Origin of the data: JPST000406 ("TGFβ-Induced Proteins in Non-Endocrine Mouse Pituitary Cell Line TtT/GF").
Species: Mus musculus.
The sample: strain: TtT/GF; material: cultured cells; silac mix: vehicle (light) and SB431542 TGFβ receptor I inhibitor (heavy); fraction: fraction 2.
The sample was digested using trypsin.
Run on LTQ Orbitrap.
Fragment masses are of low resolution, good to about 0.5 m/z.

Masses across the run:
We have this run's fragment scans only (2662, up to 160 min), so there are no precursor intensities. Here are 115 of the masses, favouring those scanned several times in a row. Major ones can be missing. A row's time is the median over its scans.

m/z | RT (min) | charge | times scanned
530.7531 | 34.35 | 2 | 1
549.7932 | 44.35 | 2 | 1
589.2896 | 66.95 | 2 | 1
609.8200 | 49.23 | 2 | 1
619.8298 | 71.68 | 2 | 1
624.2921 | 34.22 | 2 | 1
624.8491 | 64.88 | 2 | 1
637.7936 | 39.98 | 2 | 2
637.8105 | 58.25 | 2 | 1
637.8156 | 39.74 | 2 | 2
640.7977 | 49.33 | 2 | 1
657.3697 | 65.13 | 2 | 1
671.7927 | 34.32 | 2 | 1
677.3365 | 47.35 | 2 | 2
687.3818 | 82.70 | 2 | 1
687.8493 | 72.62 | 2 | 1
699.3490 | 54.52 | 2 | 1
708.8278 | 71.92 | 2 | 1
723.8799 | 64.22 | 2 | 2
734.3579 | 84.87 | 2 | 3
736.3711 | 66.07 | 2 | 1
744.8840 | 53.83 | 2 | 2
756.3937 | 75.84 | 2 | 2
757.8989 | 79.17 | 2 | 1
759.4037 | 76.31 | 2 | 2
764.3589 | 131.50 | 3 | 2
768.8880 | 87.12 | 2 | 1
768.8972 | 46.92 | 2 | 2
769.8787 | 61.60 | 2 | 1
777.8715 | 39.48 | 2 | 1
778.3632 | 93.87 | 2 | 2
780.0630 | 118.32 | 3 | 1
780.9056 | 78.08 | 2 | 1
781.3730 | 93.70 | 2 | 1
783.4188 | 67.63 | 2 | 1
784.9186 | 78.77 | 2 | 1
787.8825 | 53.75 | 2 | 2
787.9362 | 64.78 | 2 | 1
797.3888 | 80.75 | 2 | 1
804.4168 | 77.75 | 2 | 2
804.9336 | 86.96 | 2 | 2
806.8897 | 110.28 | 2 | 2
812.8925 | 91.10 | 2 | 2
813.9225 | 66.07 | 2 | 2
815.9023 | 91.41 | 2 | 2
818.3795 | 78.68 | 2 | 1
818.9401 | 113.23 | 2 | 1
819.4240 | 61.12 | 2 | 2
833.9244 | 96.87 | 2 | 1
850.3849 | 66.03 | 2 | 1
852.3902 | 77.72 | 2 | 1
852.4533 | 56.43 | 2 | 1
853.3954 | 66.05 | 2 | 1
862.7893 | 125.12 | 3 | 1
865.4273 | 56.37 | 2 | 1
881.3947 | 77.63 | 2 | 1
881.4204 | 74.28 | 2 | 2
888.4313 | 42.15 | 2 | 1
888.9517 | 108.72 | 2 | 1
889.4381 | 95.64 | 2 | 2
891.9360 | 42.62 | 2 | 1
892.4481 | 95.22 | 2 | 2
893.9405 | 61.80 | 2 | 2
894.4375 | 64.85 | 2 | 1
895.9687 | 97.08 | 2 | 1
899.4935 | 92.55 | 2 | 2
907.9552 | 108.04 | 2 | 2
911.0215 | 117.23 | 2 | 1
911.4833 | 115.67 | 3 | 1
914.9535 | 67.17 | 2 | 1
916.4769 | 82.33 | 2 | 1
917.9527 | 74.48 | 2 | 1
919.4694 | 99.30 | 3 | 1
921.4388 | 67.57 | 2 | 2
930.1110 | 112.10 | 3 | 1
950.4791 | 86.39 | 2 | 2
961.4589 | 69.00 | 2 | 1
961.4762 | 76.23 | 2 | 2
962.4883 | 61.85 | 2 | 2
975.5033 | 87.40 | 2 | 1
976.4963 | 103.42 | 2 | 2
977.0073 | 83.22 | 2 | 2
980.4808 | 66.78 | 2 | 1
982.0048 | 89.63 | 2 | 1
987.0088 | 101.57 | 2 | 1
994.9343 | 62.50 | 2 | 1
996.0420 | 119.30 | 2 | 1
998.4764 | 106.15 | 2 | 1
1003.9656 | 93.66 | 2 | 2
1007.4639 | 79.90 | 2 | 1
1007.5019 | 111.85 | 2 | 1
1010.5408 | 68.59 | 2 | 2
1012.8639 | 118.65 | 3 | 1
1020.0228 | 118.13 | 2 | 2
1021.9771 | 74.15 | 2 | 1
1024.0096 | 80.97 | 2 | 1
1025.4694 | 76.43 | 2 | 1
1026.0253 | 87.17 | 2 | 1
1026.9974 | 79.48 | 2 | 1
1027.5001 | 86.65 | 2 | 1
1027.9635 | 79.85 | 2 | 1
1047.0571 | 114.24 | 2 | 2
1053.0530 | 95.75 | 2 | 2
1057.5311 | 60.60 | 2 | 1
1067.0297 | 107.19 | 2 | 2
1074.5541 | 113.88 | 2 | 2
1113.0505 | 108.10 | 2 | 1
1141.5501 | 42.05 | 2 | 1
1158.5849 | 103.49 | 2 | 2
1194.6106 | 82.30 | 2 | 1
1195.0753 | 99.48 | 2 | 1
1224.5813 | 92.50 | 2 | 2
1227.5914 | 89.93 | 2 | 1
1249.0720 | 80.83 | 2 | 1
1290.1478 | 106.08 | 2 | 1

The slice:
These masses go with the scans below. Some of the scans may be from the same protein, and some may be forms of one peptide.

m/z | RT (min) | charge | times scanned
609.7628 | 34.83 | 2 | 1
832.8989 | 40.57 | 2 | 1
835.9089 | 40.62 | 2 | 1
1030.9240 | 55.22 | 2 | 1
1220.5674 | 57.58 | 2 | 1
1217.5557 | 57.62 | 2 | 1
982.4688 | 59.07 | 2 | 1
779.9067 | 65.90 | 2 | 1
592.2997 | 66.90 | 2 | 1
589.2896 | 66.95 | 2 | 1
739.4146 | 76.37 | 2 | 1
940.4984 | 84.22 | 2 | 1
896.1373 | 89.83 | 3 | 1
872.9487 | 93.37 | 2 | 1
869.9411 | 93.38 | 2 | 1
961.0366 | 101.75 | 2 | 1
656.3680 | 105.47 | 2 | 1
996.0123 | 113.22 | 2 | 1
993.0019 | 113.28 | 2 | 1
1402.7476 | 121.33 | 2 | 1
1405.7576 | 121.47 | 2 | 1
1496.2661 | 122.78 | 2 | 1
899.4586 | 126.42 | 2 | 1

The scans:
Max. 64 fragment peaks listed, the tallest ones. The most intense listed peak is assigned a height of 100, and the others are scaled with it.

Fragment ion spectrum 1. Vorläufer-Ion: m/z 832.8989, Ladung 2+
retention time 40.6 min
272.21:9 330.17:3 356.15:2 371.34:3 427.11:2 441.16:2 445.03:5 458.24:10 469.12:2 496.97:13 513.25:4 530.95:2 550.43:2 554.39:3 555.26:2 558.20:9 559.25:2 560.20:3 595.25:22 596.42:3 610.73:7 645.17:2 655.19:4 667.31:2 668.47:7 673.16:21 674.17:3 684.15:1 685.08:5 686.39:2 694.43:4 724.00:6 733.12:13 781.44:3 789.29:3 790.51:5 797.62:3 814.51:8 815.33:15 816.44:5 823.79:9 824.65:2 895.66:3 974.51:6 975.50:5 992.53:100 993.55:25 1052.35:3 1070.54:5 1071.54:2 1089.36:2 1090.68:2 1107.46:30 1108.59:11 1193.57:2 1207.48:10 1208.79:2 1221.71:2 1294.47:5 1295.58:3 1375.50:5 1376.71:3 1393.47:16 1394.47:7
Top candidate: AEEDIDPNSVHSVPR (confidence 0.99)
Assignments:
  272.21 y2
  330.17 b3
  371.34 y3
  427.11 b4-H2O
  445.03 b4
  458.24 y4
  496.97 y9^2
  554.39 y10^2
  558.20 b5
  559.25 b5 iso1
  595.25 y5
  596.42 y5 iso1
  610.73 y11^2
  655.19 b6-H2O
  668.47 y12^2
  673.16 b6
  674.17 b6 iso1
  694.43 y6
  733.12 y13^2
  781.44 y7
  797.62 y14^2
  823.79 precursor-H2O^2
  974.51 y9-H2O
  992.53 y9
  993.55 y9 iso1
  1052.35 b10-H2O
  1070.54 b10
  1071.54 b10 iso1
  1107.46 y10
  1108.59 y10 iso1
  1207.48 b11
  1294.47 b12
  1295.58 b12 iso1
  1375.50 b13-H2O
  1393.47 b13
  1394.47 b13 iso1

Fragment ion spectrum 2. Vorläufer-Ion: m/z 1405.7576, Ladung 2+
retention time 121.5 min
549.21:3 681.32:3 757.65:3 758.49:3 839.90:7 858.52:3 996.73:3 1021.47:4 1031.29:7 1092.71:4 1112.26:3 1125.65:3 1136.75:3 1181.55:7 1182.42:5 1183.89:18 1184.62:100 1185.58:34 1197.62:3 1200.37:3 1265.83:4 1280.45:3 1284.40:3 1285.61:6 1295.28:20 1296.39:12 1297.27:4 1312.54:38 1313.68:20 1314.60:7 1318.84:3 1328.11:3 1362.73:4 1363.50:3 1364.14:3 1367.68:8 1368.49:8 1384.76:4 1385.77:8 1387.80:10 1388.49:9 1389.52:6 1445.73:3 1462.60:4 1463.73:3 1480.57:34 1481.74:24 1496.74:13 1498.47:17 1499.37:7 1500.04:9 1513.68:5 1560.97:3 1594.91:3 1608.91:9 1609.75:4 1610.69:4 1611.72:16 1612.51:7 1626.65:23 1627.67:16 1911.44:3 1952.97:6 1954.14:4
Top candidate: TISSSLAVVDLIDAIQPGC(+57.02)INYDLVK(+6.02) (confidence 0.90)
Assignments:
  858.52 b9
  1181.55 b12-H2O
  1182.42 b12-H2O iso1
  1184.62 y10
  1185.58 y10 iso1
  1312.54 y11
  1313.68 y11 iso1
  1367.68 b14-H2O
  1385.77 b14
  1480.57 b15-H2O
  1481.74 b15-H2O iso1
  1496.74 y13
  1498.47 b15
  1499.37 b15 iso1
  1608.91 b16-H2O
  1611.72 y14
  1626.65 b16
  1627.67 b16 iso1
  1952.97 y17
  1954.14 y17 iso1

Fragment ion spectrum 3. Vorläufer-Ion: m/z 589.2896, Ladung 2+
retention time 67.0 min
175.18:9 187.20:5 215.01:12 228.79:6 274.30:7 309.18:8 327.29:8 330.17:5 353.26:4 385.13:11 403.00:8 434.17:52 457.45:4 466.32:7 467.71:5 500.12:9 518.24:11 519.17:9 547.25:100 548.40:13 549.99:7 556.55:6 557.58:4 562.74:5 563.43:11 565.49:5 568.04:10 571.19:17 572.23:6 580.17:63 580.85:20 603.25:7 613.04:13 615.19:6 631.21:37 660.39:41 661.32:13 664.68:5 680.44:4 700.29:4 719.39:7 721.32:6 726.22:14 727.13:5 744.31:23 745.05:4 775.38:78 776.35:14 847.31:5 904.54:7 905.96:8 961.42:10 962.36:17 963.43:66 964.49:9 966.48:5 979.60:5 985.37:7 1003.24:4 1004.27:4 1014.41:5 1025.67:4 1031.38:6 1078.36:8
Top candidate: VDGMDILC(+57.02)VR (confidence 0.99)
Assignments:
  175.18 y1
  187.20 a2
  215.01 b2
  385.13 b4-H2O
  403.00 b4
  434.17 y3
  500.12 b5-H2O
  518.24 b5
  547.25 y4
  548.40 y4 iso1
  580.17 precursor-H2O^2
  603.25 a6
  631.21 b6
  660.39 y5
  661.32 y5 iso1
  726.22 b7-H2O
  727.13 b7-H2O iso1
  744.31 b7
  775.38 y6
  776.35 y6 iso1
  963.43 y8
  964.49 y8 iso1
  985.37 b9-H2O

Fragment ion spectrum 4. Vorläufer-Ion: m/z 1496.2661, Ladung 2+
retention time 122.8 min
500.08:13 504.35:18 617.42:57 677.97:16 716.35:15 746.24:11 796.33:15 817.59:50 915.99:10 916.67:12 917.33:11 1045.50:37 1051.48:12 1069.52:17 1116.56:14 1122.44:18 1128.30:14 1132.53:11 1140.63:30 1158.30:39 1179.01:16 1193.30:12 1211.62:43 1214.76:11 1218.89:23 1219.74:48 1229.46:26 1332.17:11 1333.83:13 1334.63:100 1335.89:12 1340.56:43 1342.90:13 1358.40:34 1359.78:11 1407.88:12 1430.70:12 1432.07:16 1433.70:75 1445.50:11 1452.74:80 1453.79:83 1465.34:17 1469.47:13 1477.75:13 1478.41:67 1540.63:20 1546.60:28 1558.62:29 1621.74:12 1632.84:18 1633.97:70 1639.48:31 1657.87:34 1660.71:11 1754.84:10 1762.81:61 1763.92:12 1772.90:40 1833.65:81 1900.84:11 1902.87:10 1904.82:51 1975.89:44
Top candidate: TGPAATTLSDTAAAESLVDSSEVTVIGFFK(+6.02) (confidence 0.99)
Assignments:
  504.35 y4
  617.42 y5
  716.35 y6
  817.59 y7 or y15^2
  916.67 y8
  917.33 y17^2
  1045.50 y9
  1069.52 b12-H2O
  1132.53 y10
  1158.30 b13
  1211.62 b14-H2O
  1219.74 y11
  1229.46 b14
  1334.63 y12
  1340.56 b15-H2O
  1358.40 b15
  1359.78 y27-H2O^2
  1433.70 y13
  1445.50 b16
  1540.63 b17-H2O
  1546.60 y14
  1558.62 b17
  1633.97 y15
  1657.87 b18
  1754.84 b19-H2O
  1762.81 y16
  1763.92 y16 iso1
  1772.90 b19
  1833.65 y17
  1904.82 y18
  1975.89 y19

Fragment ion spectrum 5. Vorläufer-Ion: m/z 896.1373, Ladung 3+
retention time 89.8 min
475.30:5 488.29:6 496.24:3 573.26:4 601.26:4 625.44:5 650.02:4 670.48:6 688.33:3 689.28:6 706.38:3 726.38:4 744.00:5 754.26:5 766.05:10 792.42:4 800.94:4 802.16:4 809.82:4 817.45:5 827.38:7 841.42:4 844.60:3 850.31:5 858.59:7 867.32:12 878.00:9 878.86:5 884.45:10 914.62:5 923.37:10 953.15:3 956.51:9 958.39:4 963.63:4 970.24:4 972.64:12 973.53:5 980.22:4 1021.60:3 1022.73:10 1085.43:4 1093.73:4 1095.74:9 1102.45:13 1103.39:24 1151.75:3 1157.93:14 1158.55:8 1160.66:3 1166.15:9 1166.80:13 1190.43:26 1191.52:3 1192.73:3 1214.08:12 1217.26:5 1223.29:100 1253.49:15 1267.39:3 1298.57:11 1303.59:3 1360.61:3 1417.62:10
Top candidate: LQIQC(+57.02)VVEDDK(+6.02)VGTDLLEEEITK(+6.02) (confidence 0.99)
Assignments:
  496.24 y4
  744.00 y13^2
  754.26 y6
  841.42 b7
  867.32 y7
  923.37 y16^2
  970.24 b8
  972.64 y17^2
  1022.73 y18^2 or b18-H2O^2
  1085.43 b9
  1095.74 b19^2 or y9
  1102.45 y19^2
  1157.93 y20-NH3^2 or y20-H2O^2
  1160.66 b20^2
  1166.80 y20^2
  1214.08 y21-H2O^2
  1223.29 y21^2
  1253.49 y11

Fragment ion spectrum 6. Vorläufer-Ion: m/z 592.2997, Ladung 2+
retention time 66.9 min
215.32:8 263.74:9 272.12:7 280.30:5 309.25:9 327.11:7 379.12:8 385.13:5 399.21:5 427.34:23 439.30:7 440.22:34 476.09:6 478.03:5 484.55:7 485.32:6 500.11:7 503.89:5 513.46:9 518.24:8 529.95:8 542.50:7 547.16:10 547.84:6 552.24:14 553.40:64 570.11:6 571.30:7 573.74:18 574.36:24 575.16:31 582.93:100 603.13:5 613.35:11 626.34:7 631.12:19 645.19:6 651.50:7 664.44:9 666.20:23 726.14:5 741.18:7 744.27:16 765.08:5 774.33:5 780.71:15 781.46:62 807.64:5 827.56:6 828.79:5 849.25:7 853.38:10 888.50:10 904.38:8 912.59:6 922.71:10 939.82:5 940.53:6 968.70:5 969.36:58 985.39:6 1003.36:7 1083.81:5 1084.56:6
Compared with scan 3, the neutral mass is about 6.02 Da heavier. The peaks in common include that scan's b5, b6 and b7. Shifted by that mass: scan 3's y3 to 440.22, y4 to 553.40, y5 to 666.20, y6 to 781.46, y8 to 969.36.
Top candidate: VDGMDILC(+57.02)VR(+6.02) (confidence 0.99)
Assignments:
  272.12 b3
  280.30 y2
  385.13 b4-H2O
  440.22 y3
  500.11 b5-H2O
  518.24 b5
  553.40 y4
  582.93 precursor-H2O^2
  613.35 b6-H2O
  631.12 b6
  666.20 y5
  744.27 b7
  781.46 y6
  904.38 b8
  969.36 y8
  985.39 b9-H2O
  1003.36 b9
  1084.56 y9

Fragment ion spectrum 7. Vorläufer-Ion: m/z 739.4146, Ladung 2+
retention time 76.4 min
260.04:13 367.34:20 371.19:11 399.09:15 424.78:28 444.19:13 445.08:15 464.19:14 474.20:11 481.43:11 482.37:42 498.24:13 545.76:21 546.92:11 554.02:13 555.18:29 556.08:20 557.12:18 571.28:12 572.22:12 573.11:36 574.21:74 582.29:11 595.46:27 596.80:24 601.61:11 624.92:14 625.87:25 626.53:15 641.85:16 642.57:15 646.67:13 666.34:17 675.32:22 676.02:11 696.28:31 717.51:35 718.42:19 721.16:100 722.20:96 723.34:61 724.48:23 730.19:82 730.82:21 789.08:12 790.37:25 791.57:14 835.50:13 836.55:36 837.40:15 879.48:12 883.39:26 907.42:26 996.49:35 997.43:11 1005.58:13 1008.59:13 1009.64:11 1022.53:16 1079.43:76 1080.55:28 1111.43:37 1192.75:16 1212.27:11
Top candidate: GEVLGDALQLDTLK(+6.02) (confidence 0.99)
Assignments:
  367.34 y3
  371.19 a4
  399.09 b4
  464.19 y4-H2O
  482.37 y4
  571.28 b6
  595.46 y5
  596.80 y11^2
  730.19 precursor-H2O^2
  836.55 y7
  837.40 y7 iso1
  883.39 b9
  907.42 y8
  996.49 b10
  997.43 b10 iso1
  1022.53 y9
  1079.43 y10
  1080.55 y10 iso1
  1111.43 b11
  1192.75 y11

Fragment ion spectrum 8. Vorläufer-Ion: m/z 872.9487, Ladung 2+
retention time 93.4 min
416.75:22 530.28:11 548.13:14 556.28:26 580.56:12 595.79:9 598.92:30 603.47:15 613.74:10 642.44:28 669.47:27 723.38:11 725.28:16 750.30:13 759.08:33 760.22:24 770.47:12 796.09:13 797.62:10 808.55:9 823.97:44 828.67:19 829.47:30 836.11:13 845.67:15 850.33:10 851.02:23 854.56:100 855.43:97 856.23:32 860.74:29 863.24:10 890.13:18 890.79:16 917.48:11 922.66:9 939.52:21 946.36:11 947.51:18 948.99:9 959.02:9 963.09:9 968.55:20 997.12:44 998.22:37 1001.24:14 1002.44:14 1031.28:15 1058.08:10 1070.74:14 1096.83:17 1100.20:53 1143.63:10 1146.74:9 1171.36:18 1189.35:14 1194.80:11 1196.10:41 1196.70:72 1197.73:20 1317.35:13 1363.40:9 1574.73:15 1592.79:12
Top candidate: EFNEEGALSVLQQFK(+6.02) (confidence 0.99)
Assignments:
  556.28 y4
  669.47 y5
  808.55 y14^2
  855.43 y7
  968.55 y8
  1096.83 y10
  1189.35 b11
  1574.73 b14-H2O
  1592.79 b14

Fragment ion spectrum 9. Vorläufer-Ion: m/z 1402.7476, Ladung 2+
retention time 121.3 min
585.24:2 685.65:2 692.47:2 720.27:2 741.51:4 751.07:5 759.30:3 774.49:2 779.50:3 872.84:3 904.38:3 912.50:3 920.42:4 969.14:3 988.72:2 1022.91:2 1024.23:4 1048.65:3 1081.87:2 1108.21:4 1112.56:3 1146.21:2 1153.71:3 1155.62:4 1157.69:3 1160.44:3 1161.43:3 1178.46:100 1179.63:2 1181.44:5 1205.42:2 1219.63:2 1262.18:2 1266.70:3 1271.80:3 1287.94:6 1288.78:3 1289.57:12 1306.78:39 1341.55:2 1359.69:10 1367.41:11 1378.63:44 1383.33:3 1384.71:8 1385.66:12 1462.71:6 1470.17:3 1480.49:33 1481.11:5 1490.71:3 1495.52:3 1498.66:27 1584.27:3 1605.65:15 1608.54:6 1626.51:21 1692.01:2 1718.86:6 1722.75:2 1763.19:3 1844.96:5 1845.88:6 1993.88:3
Compared with scan 2, this peptide measures about 6.02 Da lighter. Shared peaks include scan 2's b14, b15 and b16. Shifted by that mass: that scan's y10 to 1178.46, y11 to 1306.78, y13 to 1490.71, y14 to 1605.65.
Top candidate: TISSSLAVVDLIDAIQPGC(+57.02)INYDLVK (confidence 0.90)
Assignments:
  751.07 y6
  759.30 b8
  1024.23 y8
  1160.44 y10-H2O
  1161.43 y10-NH3
  1178.46 y10
  1179.63 y10 iso1
  1181.44 b12-H2O
  1289.57 y11-NH3
  1306.78 y11
  1367.41 b14-H2O
  1385.66 b14
  1490.71 y13
  1498.66 b15
  1605.65 y14
  1626.51 b16
  1718.86 y15

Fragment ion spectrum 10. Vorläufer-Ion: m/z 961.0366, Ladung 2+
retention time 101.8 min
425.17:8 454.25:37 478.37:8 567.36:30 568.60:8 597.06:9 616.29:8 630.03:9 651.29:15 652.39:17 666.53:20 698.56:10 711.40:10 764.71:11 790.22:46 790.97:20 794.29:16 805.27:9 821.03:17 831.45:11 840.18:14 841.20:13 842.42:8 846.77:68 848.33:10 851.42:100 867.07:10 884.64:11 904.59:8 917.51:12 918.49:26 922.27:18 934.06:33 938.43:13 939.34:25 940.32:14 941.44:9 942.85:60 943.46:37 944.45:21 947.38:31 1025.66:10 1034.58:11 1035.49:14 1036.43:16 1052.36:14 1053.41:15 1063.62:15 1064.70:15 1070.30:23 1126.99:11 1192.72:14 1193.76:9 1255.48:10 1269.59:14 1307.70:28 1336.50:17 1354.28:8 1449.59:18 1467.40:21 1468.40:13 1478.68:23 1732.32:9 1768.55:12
Top candidate: EVLTGNDEVIGQVLSTLK(+6.02) (confidence 0.99)
Assignments:
  425.17 b4-H2O
  454.25 y4
  567.36 y5
  597.06 b6-NH3 or y11^2
  666.53 y6
  711.40 y13^2 or b7-H2O
  790.22 y15^2
  794.29 y7
  840.18 b8-H2O
  846.77 y16^2
  851.42 y8
  939.34 b9-H2O
  1052.36 b10-H2O
  1053.41 b10-NH3
  1063.62 y10
  1070.30 b10
  1192.72 y11
  1193.76 y11 iso1
  1255.48 b12
  1307.70 y12
  1336.50 b13-H2O
  1449.59 b14-H2O
  1478.68 y14

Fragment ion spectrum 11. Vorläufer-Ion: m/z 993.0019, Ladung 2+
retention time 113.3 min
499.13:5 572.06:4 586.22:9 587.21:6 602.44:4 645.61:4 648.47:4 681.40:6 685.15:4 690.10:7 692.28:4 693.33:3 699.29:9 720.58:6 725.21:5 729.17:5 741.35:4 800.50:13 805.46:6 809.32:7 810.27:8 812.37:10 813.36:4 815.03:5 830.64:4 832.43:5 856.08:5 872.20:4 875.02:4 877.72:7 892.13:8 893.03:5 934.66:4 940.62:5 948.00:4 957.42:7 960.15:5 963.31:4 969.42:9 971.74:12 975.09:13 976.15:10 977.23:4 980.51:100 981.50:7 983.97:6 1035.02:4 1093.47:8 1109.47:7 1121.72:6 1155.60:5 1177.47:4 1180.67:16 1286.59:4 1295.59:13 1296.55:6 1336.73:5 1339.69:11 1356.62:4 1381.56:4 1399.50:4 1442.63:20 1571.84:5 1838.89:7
Top candidate: IGDQEFDSLPALLEFYK (confidence 0.99)
Assignments:
  586.22 y4
  648.47 y11^2
  681.40 y5-H2O
  690.10 b6
  699.29 y5
  812.37 y6
  813.36 y6 iso1
  892.13 b8
  893.03 b8 iso1
  980.51 y8
  981.50 y8 iso1
  983.97 precursor-H2O^2
  1093.47 y9
  1155.60 b11-H2O
  1180.67 y10
  1286.59 b12
  1295.59 y11
  1296.55 y11 iso1
  1381.56 b13-H2O
  1399.50 b13
  1442.63 y12
  1571.84 y13
  1838.89 b16

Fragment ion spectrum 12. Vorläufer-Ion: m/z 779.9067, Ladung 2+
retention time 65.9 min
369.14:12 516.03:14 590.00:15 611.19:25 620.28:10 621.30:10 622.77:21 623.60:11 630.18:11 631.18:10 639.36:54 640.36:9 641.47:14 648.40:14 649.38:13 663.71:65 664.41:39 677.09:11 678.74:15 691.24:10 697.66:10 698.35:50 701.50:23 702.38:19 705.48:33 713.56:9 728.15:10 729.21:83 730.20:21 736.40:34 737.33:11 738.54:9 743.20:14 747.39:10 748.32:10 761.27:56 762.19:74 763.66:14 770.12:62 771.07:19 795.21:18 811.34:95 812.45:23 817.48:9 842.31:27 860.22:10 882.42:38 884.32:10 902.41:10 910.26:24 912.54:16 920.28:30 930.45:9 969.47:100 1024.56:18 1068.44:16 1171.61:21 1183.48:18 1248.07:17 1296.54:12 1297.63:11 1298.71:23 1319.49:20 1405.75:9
Top candidate: IFDDVSSGVSQLASK(+6.02) (confidence 0.99)
Assignments:
  590.00 b5
  621.30 y6-H2O
  639.36 y6
  640.36 y6 iso1
  677.09 b6
  795.21 y8
  882.42 y9
  902.41 b9-H2O
  920.28 b9
  969.47 y10
  1068.44 y11
  1183.48 y12
  1298.71 y13
  1319.49 b13

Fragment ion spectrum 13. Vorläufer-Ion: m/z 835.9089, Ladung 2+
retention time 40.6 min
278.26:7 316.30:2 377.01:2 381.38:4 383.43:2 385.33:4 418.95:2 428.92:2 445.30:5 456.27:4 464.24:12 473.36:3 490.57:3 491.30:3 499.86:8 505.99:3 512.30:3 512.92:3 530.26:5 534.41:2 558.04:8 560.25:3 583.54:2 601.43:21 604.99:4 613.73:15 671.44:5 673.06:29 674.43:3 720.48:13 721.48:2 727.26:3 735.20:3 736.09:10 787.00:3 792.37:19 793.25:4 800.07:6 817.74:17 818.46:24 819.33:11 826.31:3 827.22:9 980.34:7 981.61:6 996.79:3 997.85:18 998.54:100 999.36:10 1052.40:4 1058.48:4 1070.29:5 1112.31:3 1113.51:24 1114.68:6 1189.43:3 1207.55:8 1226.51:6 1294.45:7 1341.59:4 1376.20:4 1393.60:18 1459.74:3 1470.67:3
Compared with scan 1, this peptide measures about 6.02 Da heavier. Recurring here: scan 1's b4, b6, b10, b11, b12 and b13. Shifted by that mass, divided by the ion's charge: that scan's y2 to 278.26, y4 to 464.24, y5 to 601.43, y9 to 998.54, y9^2 to 499.86.
Top candidate: AEEDIDPNSVHSVPR(+6.02) (confidence 0.99)
Assignments:
  278.26 y2
  445.30 b4
  464.24 y4
  499.86 y9^2
  530.26 a5
  601.43 y5
  613.73 y11^2
  671.44 y12^2
  673.06 b6
  736.09 y13^2
  827.22 precursor-H2O^2
  981.61 y9-NH3
  998.54 y9
  999.36 y9 iso1
  1052.40 b10-H2O
  1070.29 b10
  1113.51 y10
  1114.68 y10 iso1
  1189.43 b11-H2O
  1207.55 b11
  1226.51 y11
  1294.45 b12
  1341.59 y12
  1393.60 b13
  1470.67 y13

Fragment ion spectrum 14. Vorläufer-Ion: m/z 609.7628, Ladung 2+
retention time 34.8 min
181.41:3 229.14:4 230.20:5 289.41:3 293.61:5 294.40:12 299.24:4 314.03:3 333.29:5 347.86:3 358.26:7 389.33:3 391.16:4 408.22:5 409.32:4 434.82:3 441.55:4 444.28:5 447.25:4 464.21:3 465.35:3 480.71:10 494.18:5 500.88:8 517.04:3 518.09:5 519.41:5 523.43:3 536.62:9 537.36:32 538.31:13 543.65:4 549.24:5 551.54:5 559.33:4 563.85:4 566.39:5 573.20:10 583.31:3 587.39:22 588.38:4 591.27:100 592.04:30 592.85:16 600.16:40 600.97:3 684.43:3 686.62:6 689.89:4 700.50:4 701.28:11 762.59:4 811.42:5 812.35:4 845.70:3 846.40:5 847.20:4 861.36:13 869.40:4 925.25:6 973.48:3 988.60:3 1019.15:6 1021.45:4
Top candidate: NDQC(+57.02)YEDIR(+6.02) (confidence 0.90)
Assignments:
  230.20 b2
  294.40 y2
  358.26 b3
  391.16 y3-H2O
  518.09 b4
  701.28 y5
  861.36 y6
  925.25 b7
  1021.45 b8-NH3

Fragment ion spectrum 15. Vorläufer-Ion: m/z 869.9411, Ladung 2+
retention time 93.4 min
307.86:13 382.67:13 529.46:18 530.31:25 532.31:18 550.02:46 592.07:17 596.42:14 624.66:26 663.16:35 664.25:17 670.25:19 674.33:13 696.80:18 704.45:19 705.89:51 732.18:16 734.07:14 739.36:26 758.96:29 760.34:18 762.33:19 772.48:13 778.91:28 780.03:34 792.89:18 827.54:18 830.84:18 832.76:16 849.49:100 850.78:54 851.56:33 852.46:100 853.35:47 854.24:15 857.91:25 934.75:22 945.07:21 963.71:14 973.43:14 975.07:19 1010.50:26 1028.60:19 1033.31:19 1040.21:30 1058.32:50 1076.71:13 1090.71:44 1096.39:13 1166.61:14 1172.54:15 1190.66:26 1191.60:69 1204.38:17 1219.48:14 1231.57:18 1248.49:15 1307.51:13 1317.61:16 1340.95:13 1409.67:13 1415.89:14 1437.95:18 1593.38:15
Against scan 8, the neutral mass is about 6.02 Da lighter. Shifted by that mass: scan 8's y4 to 550.02, y5 to 663.16, y7 to 849.49, y10 to 1090.71.
Top candidate: EFNEEGALSVLQQFK (confidence 0.99)
Assignments:
  550.02 y4
  663.16 y5
  664.25 y5 iso1
  705.89 b6
  758.96 b7-H2O
  762.33 y6
  849.49 y7
  1033.31 y9
  1058.32 b10-H2O
  1090.71 y10
  1219.48 y11
  1317.61 b12

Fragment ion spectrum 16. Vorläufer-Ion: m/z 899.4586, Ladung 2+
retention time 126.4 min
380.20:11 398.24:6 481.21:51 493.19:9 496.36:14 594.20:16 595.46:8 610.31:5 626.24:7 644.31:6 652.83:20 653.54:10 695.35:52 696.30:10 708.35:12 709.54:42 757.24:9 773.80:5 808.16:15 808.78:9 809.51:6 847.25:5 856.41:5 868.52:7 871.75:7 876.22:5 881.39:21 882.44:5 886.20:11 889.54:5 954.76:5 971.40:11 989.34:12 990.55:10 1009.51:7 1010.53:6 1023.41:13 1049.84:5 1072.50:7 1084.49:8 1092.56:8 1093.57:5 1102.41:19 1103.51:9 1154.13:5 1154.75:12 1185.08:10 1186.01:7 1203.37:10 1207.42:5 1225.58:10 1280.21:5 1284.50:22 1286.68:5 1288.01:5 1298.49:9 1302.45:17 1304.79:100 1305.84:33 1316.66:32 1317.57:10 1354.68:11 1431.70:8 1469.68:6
Top candidate: GTGLDEAMEWLVETLK(+6.02) (confidence 0.99)
Assignments:
  496.36 y4
  595.46 y5
  626.24 b7-H2O
  644.31 b7
  708.35 y6
  757.24 b8-H2O
  886.20 b9-H2O
  1023.41 y8
  1072.50 b10-H2O
  1154.75 y9
  1203.37 b11
  1207.42 y10-H2O
  1225.58 y10
  1284.50 b12-H2O
  1302.45 b12
  1354.68 y11
  1431.70 b13
  1469.68 y12

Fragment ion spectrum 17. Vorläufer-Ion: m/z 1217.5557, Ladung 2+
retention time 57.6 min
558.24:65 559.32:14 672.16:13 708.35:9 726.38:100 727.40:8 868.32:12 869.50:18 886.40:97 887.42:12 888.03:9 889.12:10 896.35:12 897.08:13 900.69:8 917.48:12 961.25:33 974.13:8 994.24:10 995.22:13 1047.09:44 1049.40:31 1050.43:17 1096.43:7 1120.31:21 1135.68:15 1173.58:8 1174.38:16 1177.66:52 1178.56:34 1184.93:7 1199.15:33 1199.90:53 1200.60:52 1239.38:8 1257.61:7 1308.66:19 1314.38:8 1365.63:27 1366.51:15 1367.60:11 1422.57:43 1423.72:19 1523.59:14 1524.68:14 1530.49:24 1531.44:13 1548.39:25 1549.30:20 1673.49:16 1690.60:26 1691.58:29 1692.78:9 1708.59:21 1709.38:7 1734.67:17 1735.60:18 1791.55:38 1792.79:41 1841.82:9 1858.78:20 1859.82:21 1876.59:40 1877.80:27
Top candidate: LLDGDEGPNTGGMGAYC(+57.02)PAPQVSK (confidence 0.99)
Assignments:
  558.24 y5
  559.32 y5 iso1
  672.16 a7
  708.35 y7-H2O
  726.38 y7
  727.40 y7 iso1
  868.32 y8-H2O or y17^2
  886.40 y8
  887.42 y8 iso1
  896.35 y18^2
  961.25 y19^2
  994.24 b10-H2O
  995.22 b10-NH3
  1047.09 y21^2
  1049.40 y9
  1050.43 y9 iso1
  1120.31 y10
  1177.66 y11
  1178.56 y11 iso1
  1239.38 b13-H2O
  1257.61 b13
  1308.66 y12
  1314.38 b14
  1365.63 y13
  1366.51 y13 iso1
  1422.57 y14
  1423.72 y14 iso1
  1523.59 y15
  1524.68 y15 iso1
  1530.49 b16-H2O
  1531.44 b16-H2O iso1
  1548.39 b16
  1549.30 b16 iso1
  1690.60 b17-H2O
  1708.59 b17
  1734.67 y17
  1735.60 y17 iso1
  1791.55 y18
  1858.78 b19-H2O
  1859.82 b19-H2O iso1
  1876.59 b19

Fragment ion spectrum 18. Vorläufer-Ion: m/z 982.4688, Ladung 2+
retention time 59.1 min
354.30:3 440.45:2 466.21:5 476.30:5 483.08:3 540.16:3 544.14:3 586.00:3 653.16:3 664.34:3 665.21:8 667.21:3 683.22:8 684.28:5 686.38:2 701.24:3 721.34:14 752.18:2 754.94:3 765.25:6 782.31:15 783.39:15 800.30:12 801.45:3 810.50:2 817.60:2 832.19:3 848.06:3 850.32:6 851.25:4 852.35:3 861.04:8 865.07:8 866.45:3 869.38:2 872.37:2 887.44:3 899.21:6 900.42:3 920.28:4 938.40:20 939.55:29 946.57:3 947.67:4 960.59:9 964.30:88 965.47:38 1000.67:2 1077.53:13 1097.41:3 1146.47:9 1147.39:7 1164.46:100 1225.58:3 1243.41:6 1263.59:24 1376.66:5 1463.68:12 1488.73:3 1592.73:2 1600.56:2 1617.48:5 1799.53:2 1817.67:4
Top candidate: ENQESLVSLNEGGMETVK (confidence 0.99)
Assignments:
  476.30 y4
  483.08 b4-H2O
  664.34 y6
  683.22 b6-H2O
  701.24 b6
  721.34 y7
  782.31 b7-H2O
  783.39 b7-NH3
  800.30 b7
  801.45 b7 iso1
  850.32 y8
  851.25 y8 iso1
  861.04 y16^2
  869.38 b8-H2O
  887.44 b8
  964.30 y9
  965.47 y9 iso1
  1077.53 y10
  1097.41 b10-NH3
  1146.47 y11-H2O
  1164.46 y11
  1225.58 b11-H2O
  1243.41 b11
  1263.59 y12
  1376.66 y13
  1463.68 y14
  1488.73 b14
  1592.73 y15
  1600.56 b15-NH3
  1817.67 b17

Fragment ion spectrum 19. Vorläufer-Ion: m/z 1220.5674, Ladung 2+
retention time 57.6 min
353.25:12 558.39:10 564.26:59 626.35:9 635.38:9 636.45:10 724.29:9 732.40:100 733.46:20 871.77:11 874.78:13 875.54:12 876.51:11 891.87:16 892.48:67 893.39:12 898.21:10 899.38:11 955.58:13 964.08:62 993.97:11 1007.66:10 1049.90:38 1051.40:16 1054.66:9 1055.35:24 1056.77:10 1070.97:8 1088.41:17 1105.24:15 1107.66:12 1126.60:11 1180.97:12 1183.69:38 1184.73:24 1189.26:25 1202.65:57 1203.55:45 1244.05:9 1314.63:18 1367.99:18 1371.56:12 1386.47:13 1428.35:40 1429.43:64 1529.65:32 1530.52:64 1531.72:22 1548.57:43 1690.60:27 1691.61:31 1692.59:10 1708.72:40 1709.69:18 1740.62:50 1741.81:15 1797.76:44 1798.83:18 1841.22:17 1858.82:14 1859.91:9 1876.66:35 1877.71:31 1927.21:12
Against scan 17, this peptide measures about 6.02 Da heavier. Recurring here: scan 17's b16, b17 and b19. Moved by the same mass: that scan's y5 to 564.26, y7 to 732.40, y8 to 892.48, y9 to 1055.35, y11 to 1183.69.
Top candidate: LLDGDEGPNTGGMGAYC(+57.02)PAPQVSK(+6.02) (confidence 0.99)
Assignments:
  564.26 y5
  635.38 y6
  732.40 y7
  733.46 y7 iso1
  892.48 y8
  899.38 y18^2
  964.08 y19^2
  1049.90 y21^2
  1051.40 b11-H2O
  1055.35 y9
  1107.66 y22^2
  1126.60 y10 or b12
  1183.69 y11
  1184.73 y11 iso1
  1314.63 y12 or b14
  1371.56 y13
  1428.35 y14
  1529.65 y15
  1530.52 b16-H2O
  1531.72 b16-H2O iso1
  1548.57 b16
  1690.60 b17-H2O
  1691.61 b17-NH3
  1692.59 b17-NH3 iso1
  1708.72 b17
  1709.69 b17 iso1
  1740.62 y17
  1741.81 y17 iso1
  1797.76 y18
  1798.83 y18 iso1
  1858.82 b19-H2O
  1859.91 b19-H2O iso1
  1876.66 b19
  1877.71 b19 iso1

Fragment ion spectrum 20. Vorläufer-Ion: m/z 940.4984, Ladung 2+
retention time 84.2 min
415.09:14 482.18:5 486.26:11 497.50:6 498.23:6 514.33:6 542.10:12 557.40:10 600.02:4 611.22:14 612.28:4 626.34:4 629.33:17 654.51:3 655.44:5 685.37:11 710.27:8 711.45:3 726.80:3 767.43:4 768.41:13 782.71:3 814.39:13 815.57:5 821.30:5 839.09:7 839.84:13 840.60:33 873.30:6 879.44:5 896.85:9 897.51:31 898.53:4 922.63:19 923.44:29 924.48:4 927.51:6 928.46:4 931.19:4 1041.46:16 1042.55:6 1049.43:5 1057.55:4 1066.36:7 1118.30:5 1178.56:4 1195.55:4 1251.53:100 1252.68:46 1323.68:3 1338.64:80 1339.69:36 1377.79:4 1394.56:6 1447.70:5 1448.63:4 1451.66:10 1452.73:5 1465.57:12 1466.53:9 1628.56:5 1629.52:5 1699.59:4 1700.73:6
Top candidate: GEELLSPLNLEQAAYAR(+6.02) (confidence 0.99)
Assignments:
  415.09 y3
  486.26 y4
  514.33 a5
  542.10 b5
  557.40 y5
  611.22 b6-H2O
  612.28 b6-H2O iso1
  626.34 y11^2
  629.33 b6
  685.37 y6
  814.39 y7
  815.57 y7 iso1
  821.30 b8-H2O
  927.51 y8
  928.46 y8 iso1
  1041.46 y9
  1042.55 y9 iso1
  1049.43 b10-NH3
  1066.36 b10
  1178.56 b11-NH3
  1195.55 b11
  1251.53 y11
  1252.68 y11 iso1
  1323.68 b12
  1338.64 y12
  1339.69 y12 iso1
  1377.79 b13-NH3
  1394.56 b13
  1447.70 b14-H2O
  1451.66 y13
  1452.73 y13 iso1
  1465.57 b14
  1466.53 b14 iso1
  1628.56 b15
  1629.52 b15 iso1
  1699.59 b16
  1700.73 b16 iso1

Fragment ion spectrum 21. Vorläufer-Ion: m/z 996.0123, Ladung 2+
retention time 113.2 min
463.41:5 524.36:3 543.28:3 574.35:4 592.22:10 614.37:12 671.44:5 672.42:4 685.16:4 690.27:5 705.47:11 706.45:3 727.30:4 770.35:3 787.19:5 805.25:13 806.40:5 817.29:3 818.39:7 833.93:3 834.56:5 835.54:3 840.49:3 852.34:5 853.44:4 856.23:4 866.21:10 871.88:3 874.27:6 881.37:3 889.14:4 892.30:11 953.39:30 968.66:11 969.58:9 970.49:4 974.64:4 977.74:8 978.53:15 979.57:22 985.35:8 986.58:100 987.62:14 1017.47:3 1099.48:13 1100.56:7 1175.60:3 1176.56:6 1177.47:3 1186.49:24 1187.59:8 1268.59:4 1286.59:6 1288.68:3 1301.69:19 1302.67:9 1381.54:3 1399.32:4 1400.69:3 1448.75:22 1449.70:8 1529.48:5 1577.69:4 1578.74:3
Against scan 11, the neutral mass is about 6.02 Da heavier. Shared peaks include scan 11's b6, b8 and b12. Shifted by that mass: that scan's y4 to 592.22, y5 to 705.47, y6 to 818.39, y8 to 986.58, y9 to 1099.48.
Top candidate: IGDQEFDSLPALLEFYK(+6.02) (confidence 0.99)
Assignments:
  543.28 b5
  592.22 y4
  690.27 b6
  705.47 y5
  706.45 y5 iso1
  787.19 b7-H2O
  805.25 b7
  806.40 b7 iso1
  818.39 y6
  874.27 b8-H2O
  892.30 b8
  986.58 y8
  987.62 y8 iso1
  1099.48 y9
  1100.56 y9 iso1
  1186.49 y10
  1187.59 y10 iso1
  1268.59 b12-H2O
  1286.59 b12
  1301.69 y11
  1302.67 y11 iso1
  1381.54 b13-H2O
  1448.75 y12
  1449.70 y12 iso1
  1577.69 y13
  1578.74 y13 iso1

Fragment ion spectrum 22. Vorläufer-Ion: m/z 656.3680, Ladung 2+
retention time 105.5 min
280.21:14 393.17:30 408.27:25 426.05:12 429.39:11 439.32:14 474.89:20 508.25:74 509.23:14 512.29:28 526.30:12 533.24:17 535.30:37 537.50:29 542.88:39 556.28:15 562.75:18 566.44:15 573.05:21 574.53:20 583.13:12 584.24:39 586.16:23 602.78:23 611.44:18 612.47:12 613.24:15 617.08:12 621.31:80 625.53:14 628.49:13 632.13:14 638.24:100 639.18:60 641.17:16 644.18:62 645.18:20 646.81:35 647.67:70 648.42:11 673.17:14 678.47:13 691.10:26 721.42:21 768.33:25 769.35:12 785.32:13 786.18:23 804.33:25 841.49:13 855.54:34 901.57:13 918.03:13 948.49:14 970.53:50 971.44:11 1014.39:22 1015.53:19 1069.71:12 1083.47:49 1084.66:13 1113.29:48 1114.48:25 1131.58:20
Top candidate: EVLDSFLDLVR(+6.02) (confidence 0.99)
Assignments:
  280.21 y2
  393.17 y3
  508.25 y4
  509.23 y4 iso1
  621.31 y5
  647.67 precursor-H2O^2
  673.17 b6-H2O
  691.10 b6
  768.33 y6
  769.35 y6 iso1
  804.33 b7
  855.54 y7
  970.53 y8
  971.44 y8 iso1
  1014.39 b9-H2O
  1015.53 b9-H2O iso1
  1083.47 y9
  1084.66 y9 iso1
  1131.58 b10

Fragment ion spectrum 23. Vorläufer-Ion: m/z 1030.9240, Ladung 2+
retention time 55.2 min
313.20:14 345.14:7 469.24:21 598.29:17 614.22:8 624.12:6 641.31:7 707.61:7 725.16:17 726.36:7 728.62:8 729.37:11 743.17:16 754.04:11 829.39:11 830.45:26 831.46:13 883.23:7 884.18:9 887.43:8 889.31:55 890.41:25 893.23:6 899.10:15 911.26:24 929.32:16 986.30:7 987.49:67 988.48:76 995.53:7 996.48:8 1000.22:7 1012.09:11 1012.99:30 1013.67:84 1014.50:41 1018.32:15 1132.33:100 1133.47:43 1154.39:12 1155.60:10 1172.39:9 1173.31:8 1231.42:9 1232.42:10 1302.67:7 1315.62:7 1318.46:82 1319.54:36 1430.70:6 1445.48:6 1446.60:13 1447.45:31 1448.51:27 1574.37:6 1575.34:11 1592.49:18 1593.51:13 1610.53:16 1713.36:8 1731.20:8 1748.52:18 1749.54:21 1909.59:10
Top candidate: TYADYESVNEC(+57.02)MEGVC(+57.02)K(+6.02) (confidence 0.99)
Assignments:
  313.20 y2
  469.24 y4
  598.29 y5
  614.22 b5
  725.16 b6-H2O
  729.37 y6
  743.17 b6
  889.31 y7
  890.41 y7 iso1
  899.10 y15^2
  911.26 b8-H2O
  929.32 b8
  1000.22 y8-H2O
  1018.32 y8
  1132.33 y9
  1133.47 y9 iso1
  1154.39 b10-H2O
  1172.39 b10
  1173.31 b10 iso1
  1231.42 y10
  1318.46 y11
  1319.54 y11 iso1
  1445.48 b12-H2O
  1447.45 y12
  1448.51 y12 iso1
  1574.37 b13-H2O
  1592.49 b13
  1610.53 y13
  1748.52 b15
  1749.54 b15 iso1

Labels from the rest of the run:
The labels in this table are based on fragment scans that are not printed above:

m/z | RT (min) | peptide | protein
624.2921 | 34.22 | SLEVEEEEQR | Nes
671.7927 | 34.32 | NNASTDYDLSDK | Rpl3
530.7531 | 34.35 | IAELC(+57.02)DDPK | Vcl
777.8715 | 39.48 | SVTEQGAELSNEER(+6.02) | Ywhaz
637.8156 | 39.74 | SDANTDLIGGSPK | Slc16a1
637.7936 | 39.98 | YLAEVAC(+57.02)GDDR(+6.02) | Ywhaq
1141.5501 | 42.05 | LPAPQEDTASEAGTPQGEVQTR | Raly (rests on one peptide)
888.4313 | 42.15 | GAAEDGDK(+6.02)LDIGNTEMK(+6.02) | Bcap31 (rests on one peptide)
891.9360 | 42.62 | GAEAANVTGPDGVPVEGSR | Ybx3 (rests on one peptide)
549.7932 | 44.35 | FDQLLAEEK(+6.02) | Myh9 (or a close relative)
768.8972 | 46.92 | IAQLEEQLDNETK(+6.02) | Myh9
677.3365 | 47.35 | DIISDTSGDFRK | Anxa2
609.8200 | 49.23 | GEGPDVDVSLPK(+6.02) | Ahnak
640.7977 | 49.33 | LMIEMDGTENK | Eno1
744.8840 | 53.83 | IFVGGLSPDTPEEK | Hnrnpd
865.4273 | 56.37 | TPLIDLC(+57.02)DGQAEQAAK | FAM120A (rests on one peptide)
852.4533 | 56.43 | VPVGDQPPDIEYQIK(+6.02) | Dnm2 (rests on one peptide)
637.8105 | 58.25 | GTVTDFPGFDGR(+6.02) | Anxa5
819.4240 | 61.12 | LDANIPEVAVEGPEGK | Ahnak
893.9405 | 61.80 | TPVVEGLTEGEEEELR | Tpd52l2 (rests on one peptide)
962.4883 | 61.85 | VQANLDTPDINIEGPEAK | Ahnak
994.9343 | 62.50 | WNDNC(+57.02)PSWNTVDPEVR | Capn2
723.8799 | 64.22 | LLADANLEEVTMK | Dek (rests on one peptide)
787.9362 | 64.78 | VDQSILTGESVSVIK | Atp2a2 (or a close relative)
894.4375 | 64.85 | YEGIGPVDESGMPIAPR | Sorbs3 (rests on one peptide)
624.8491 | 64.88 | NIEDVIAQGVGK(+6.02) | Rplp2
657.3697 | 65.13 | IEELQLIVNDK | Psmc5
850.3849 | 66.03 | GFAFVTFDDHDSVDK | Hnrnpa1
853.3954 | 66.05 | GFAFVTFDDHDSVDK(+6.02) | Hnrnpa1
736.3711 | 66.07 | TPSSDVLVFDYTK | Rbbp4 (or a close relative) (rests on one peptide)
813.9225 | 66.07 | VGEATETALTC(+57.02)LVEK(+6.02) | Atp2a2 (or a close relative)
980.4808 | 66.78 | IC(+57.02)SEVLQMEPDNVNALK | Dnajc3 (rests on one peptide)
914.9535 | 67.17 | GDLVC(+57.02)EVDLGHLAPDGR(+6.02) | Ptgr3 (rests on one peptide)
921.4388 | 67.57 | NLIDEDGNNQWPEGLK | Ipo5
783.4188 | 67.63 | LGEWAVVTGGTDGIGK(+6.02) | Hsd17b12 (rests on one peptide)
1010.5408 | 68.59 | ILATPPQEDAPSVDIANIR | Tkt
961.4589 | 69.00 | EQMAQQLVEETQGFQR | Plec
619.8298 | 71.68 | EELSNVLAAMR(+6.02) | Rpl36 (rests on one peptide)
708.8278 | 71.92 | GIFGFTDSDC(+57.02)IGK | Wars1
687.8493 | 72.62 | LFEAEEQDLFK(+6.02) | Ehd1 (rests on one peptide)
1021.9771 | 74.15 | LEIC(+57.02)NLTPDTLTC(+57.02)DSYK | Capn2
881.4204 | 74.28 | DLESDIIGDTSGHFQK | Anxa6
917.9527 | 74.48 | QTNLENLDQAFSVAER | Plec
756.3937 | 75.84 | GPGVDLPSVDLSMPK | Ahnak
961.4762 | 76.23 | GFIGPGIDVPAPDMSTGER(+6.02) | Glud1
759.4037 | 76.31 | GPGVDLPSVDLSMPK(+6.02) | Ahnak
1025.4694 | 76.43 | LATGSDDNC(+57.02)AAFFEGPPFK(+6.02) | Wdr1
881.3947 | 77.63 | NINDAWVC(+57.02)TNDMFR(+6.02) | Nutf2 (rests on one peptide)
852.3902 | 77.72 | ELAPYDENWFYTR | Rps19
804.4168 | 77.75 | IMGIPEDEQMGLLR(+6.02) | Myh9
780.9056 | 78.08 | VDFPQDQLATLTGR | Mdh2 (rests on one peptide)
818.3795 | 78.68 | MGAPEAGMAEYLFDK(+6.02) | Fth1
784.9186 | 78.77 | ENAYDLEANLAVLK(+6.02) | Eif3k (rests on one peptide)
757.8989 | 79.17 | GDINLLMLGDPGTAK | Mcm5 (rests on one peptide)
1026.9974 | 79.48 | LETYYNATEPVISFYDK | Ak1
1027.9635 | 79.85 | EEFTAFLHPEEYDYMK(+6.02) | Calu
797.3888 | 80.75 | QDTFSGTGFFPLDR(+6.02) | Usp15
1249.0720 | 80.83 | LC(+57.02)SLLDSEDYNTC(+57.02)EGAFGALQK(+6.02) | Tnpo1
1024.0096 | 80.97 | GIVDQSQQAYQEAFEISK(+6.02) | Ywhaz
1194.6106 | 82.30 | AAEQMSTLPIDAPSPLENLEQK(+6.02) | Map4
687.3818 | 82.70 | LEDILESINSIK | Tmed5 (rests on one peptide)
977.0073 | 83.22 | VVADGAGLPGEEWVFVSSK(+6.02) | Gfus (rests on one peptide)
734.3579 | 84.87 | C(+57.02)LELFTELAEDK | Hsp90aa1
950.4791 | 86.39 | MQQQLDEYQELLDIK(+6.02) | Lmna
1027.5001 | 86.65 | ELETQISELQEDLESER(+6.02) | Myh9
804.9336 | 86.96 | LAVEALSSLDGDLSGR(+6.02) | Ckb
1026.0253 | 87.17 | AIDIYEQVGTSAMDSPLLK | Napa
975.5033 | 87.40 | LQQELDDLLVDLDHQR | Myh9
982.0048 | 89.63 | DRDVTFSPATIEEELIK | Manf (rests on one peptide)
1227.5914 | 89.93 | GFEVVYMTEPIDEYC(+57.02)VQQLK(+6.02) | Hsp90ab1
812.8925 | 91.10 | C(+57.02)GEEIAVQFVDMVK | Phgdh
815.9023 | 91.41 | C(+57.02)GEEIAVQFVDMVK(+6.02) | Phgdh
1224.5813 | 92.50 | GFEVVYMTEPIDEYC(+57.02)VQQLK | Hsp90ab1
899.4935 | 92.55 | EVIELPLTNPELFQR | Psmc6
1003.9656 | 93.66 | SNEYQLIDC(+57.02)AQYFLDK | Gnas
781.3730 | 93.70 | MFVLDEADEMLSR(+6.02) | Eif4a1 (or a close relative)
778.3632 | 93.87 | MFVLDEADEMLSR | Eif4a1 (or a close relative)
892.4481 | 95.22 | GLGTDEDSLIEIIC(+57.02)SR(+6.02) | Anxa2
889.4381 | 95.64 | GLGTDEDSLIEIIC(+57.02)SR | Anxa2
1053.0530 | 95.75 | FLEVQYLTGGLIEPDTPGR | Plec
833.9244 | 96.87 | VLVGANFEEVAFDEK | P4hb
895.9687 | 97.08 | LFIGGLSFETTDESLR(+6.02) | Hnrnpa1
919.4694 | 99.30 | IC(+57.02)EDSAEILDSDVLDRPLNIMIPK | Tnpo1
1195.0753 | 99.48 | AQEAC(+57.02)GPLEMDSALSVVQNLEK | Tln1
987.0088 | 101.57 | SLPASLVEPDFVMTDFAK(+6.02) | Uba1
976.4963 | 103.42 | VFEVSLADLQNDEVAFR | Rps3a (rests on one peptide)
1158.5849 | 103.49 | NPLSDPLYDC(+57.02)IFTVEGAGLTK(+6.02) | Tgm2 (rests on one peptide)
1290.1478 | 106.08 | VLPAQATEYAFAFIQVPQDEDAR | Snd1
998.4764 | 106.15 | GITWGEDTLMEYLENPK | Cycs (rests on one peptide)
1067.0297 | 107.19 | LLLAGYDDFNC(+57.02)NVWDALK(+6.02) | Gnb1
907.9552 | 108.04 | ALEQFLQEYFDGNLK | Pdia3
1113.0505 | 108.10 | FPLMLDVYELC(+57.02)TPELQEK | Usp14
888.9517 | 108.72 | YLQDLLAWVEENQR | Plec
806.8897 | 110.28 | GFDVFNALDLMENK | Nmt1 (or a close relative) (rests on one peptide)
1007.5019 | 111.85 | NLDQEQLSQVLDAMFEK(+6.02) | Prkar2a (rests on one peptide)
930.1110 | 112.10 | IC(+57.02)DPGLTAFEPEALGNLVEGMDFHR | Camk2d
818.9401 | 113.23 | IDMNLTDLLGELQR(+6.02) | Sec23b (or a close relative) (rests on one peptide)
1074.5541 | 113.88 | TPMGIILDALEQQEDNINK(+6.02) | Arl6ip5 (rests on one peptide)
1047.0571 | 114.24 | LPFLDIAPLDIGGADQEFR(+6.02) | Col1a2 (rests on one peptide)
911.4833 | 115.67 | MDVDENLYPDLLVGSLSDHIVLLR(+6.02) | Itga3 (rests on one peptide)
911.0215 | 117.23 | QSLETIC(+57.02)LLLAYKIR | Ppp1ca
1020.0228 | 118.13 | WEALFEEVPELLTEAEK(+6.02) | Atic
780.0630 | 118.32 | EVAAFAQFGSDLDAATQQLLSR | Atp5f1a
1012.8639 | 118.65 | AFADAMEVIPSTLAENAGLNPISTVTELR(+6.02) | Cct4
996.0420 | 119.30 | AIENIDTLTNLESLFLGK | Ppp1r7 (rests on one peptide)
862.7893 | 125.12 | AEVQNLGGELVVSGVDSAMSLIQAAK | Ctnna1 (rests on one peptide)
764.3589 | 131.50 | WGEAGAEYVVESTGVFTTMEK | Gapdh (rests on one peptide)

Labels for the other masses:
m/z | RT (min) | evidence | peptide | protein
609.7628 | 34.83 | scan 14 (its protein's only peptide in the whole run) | NDQC(+57.02)YEDIR(+6.02) | Coro1b (rests on one peptide)
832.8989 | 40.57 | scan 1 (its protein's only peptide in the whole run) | AEEDIDPNSVHSVPR | Fbln2 (rests on one peptide)
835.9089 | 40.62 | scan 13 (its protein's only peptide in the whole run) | AEEDIDPNSVHSVPR(+6.02) | Fbln2 (rests on one peptide)
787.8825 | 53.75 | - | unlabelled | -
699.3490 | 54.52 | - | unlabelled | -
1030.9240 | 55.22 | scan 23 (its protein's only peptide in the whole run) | TYADYESVNEC(+57.02)MEGVC(+57.02)K(+6.02) | Erh (rests on one peptide)
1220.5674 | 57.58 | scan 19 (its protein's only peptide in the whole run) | LLDGDEGPNTGGMGAYC(+57.02)PAPQVSK(+6.02) | Gart (rests on one peptide)
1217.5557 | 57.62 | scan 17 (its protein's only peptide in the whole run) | LLDGDEGPNTGGMGAYC(+57.02)PAPQVSK | Gart (rests on one peptide)
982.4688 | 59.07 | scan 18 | ENQESLVSLNEGGMETVK | Nes
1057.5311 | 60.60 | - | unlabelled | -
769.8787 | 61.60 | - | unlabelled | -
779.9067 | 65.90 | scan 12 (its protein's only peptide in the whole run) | IFDDVSSGVSQLASK(+6.02) | Arfgap1 (rests on one peptide)
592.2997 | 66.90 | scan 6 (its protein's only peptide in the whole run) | VDGMDILC(+57.02)VR(+6.02) | Pdha1 (rests on one peptide)
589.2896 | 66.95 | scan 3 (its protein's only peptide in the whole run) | VDGMDILC(+57.02)VR | Pdha1 (rests on one peptide)
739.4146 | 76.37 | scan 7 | GEVLGDALQLDTLK(+6.02) | Numa1
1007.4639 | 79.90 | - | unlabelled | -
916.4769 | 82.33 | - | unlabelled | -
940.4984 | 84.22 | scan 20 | GEELLSPLNLEQAAYAR(+6.02) | Myo1c
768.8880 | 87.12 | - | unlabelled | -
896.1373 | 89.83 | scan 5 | LQIQC(+57.02)VVEDDK(+6.02)VGTDLLEEEITK(+6.02) | Eef1d
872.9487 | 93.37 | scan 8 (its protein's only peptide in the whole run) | EFNEEGALSVLQQFK(+6.02) | Hnrnpr (rests on one peptide)
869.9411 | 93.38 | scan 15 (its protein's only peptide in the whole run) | EFNEEGALSVLQQFK | Hnrnpr (rests on one peptide)
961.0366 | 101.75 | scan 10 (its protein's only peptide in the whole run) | EVLTGNDEVIGQVLSTLK(+6.02) | Atp6ap1 (rests on one peptide)
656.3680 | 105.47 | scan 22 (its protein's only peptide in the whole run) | EVLDSFLDLVR(+6.02) | Slc1a5 (rests on one peptide)
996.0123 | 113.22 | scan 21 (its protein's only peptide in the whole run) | IGDQEFDSLPALLEFYK(+6.02) | Crk (rests on one peptide)
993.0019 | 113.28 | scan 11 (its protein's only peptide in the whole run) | IGDQEFDSLPALLEFYK | Crk (rests on one peptide)
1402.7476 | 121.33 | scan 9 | TISSSLAVVDLIDAIQPGC(+57.02)INYDLVK | Pls3
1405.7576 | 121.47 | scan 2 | TISSSLAVVDLIDAIQPGC(+57.02)INYDLVK(+6.02) | Pls3
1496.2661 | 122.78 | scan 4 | TGPAATTLSDTAAAESLVDSSEVTVIGFFK(+6.02) | P4hb
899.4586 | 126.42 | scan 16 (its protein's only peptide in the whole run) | GTGLDEAMEWLVETLK(+6.02) | Arl1 (rests on one peptide)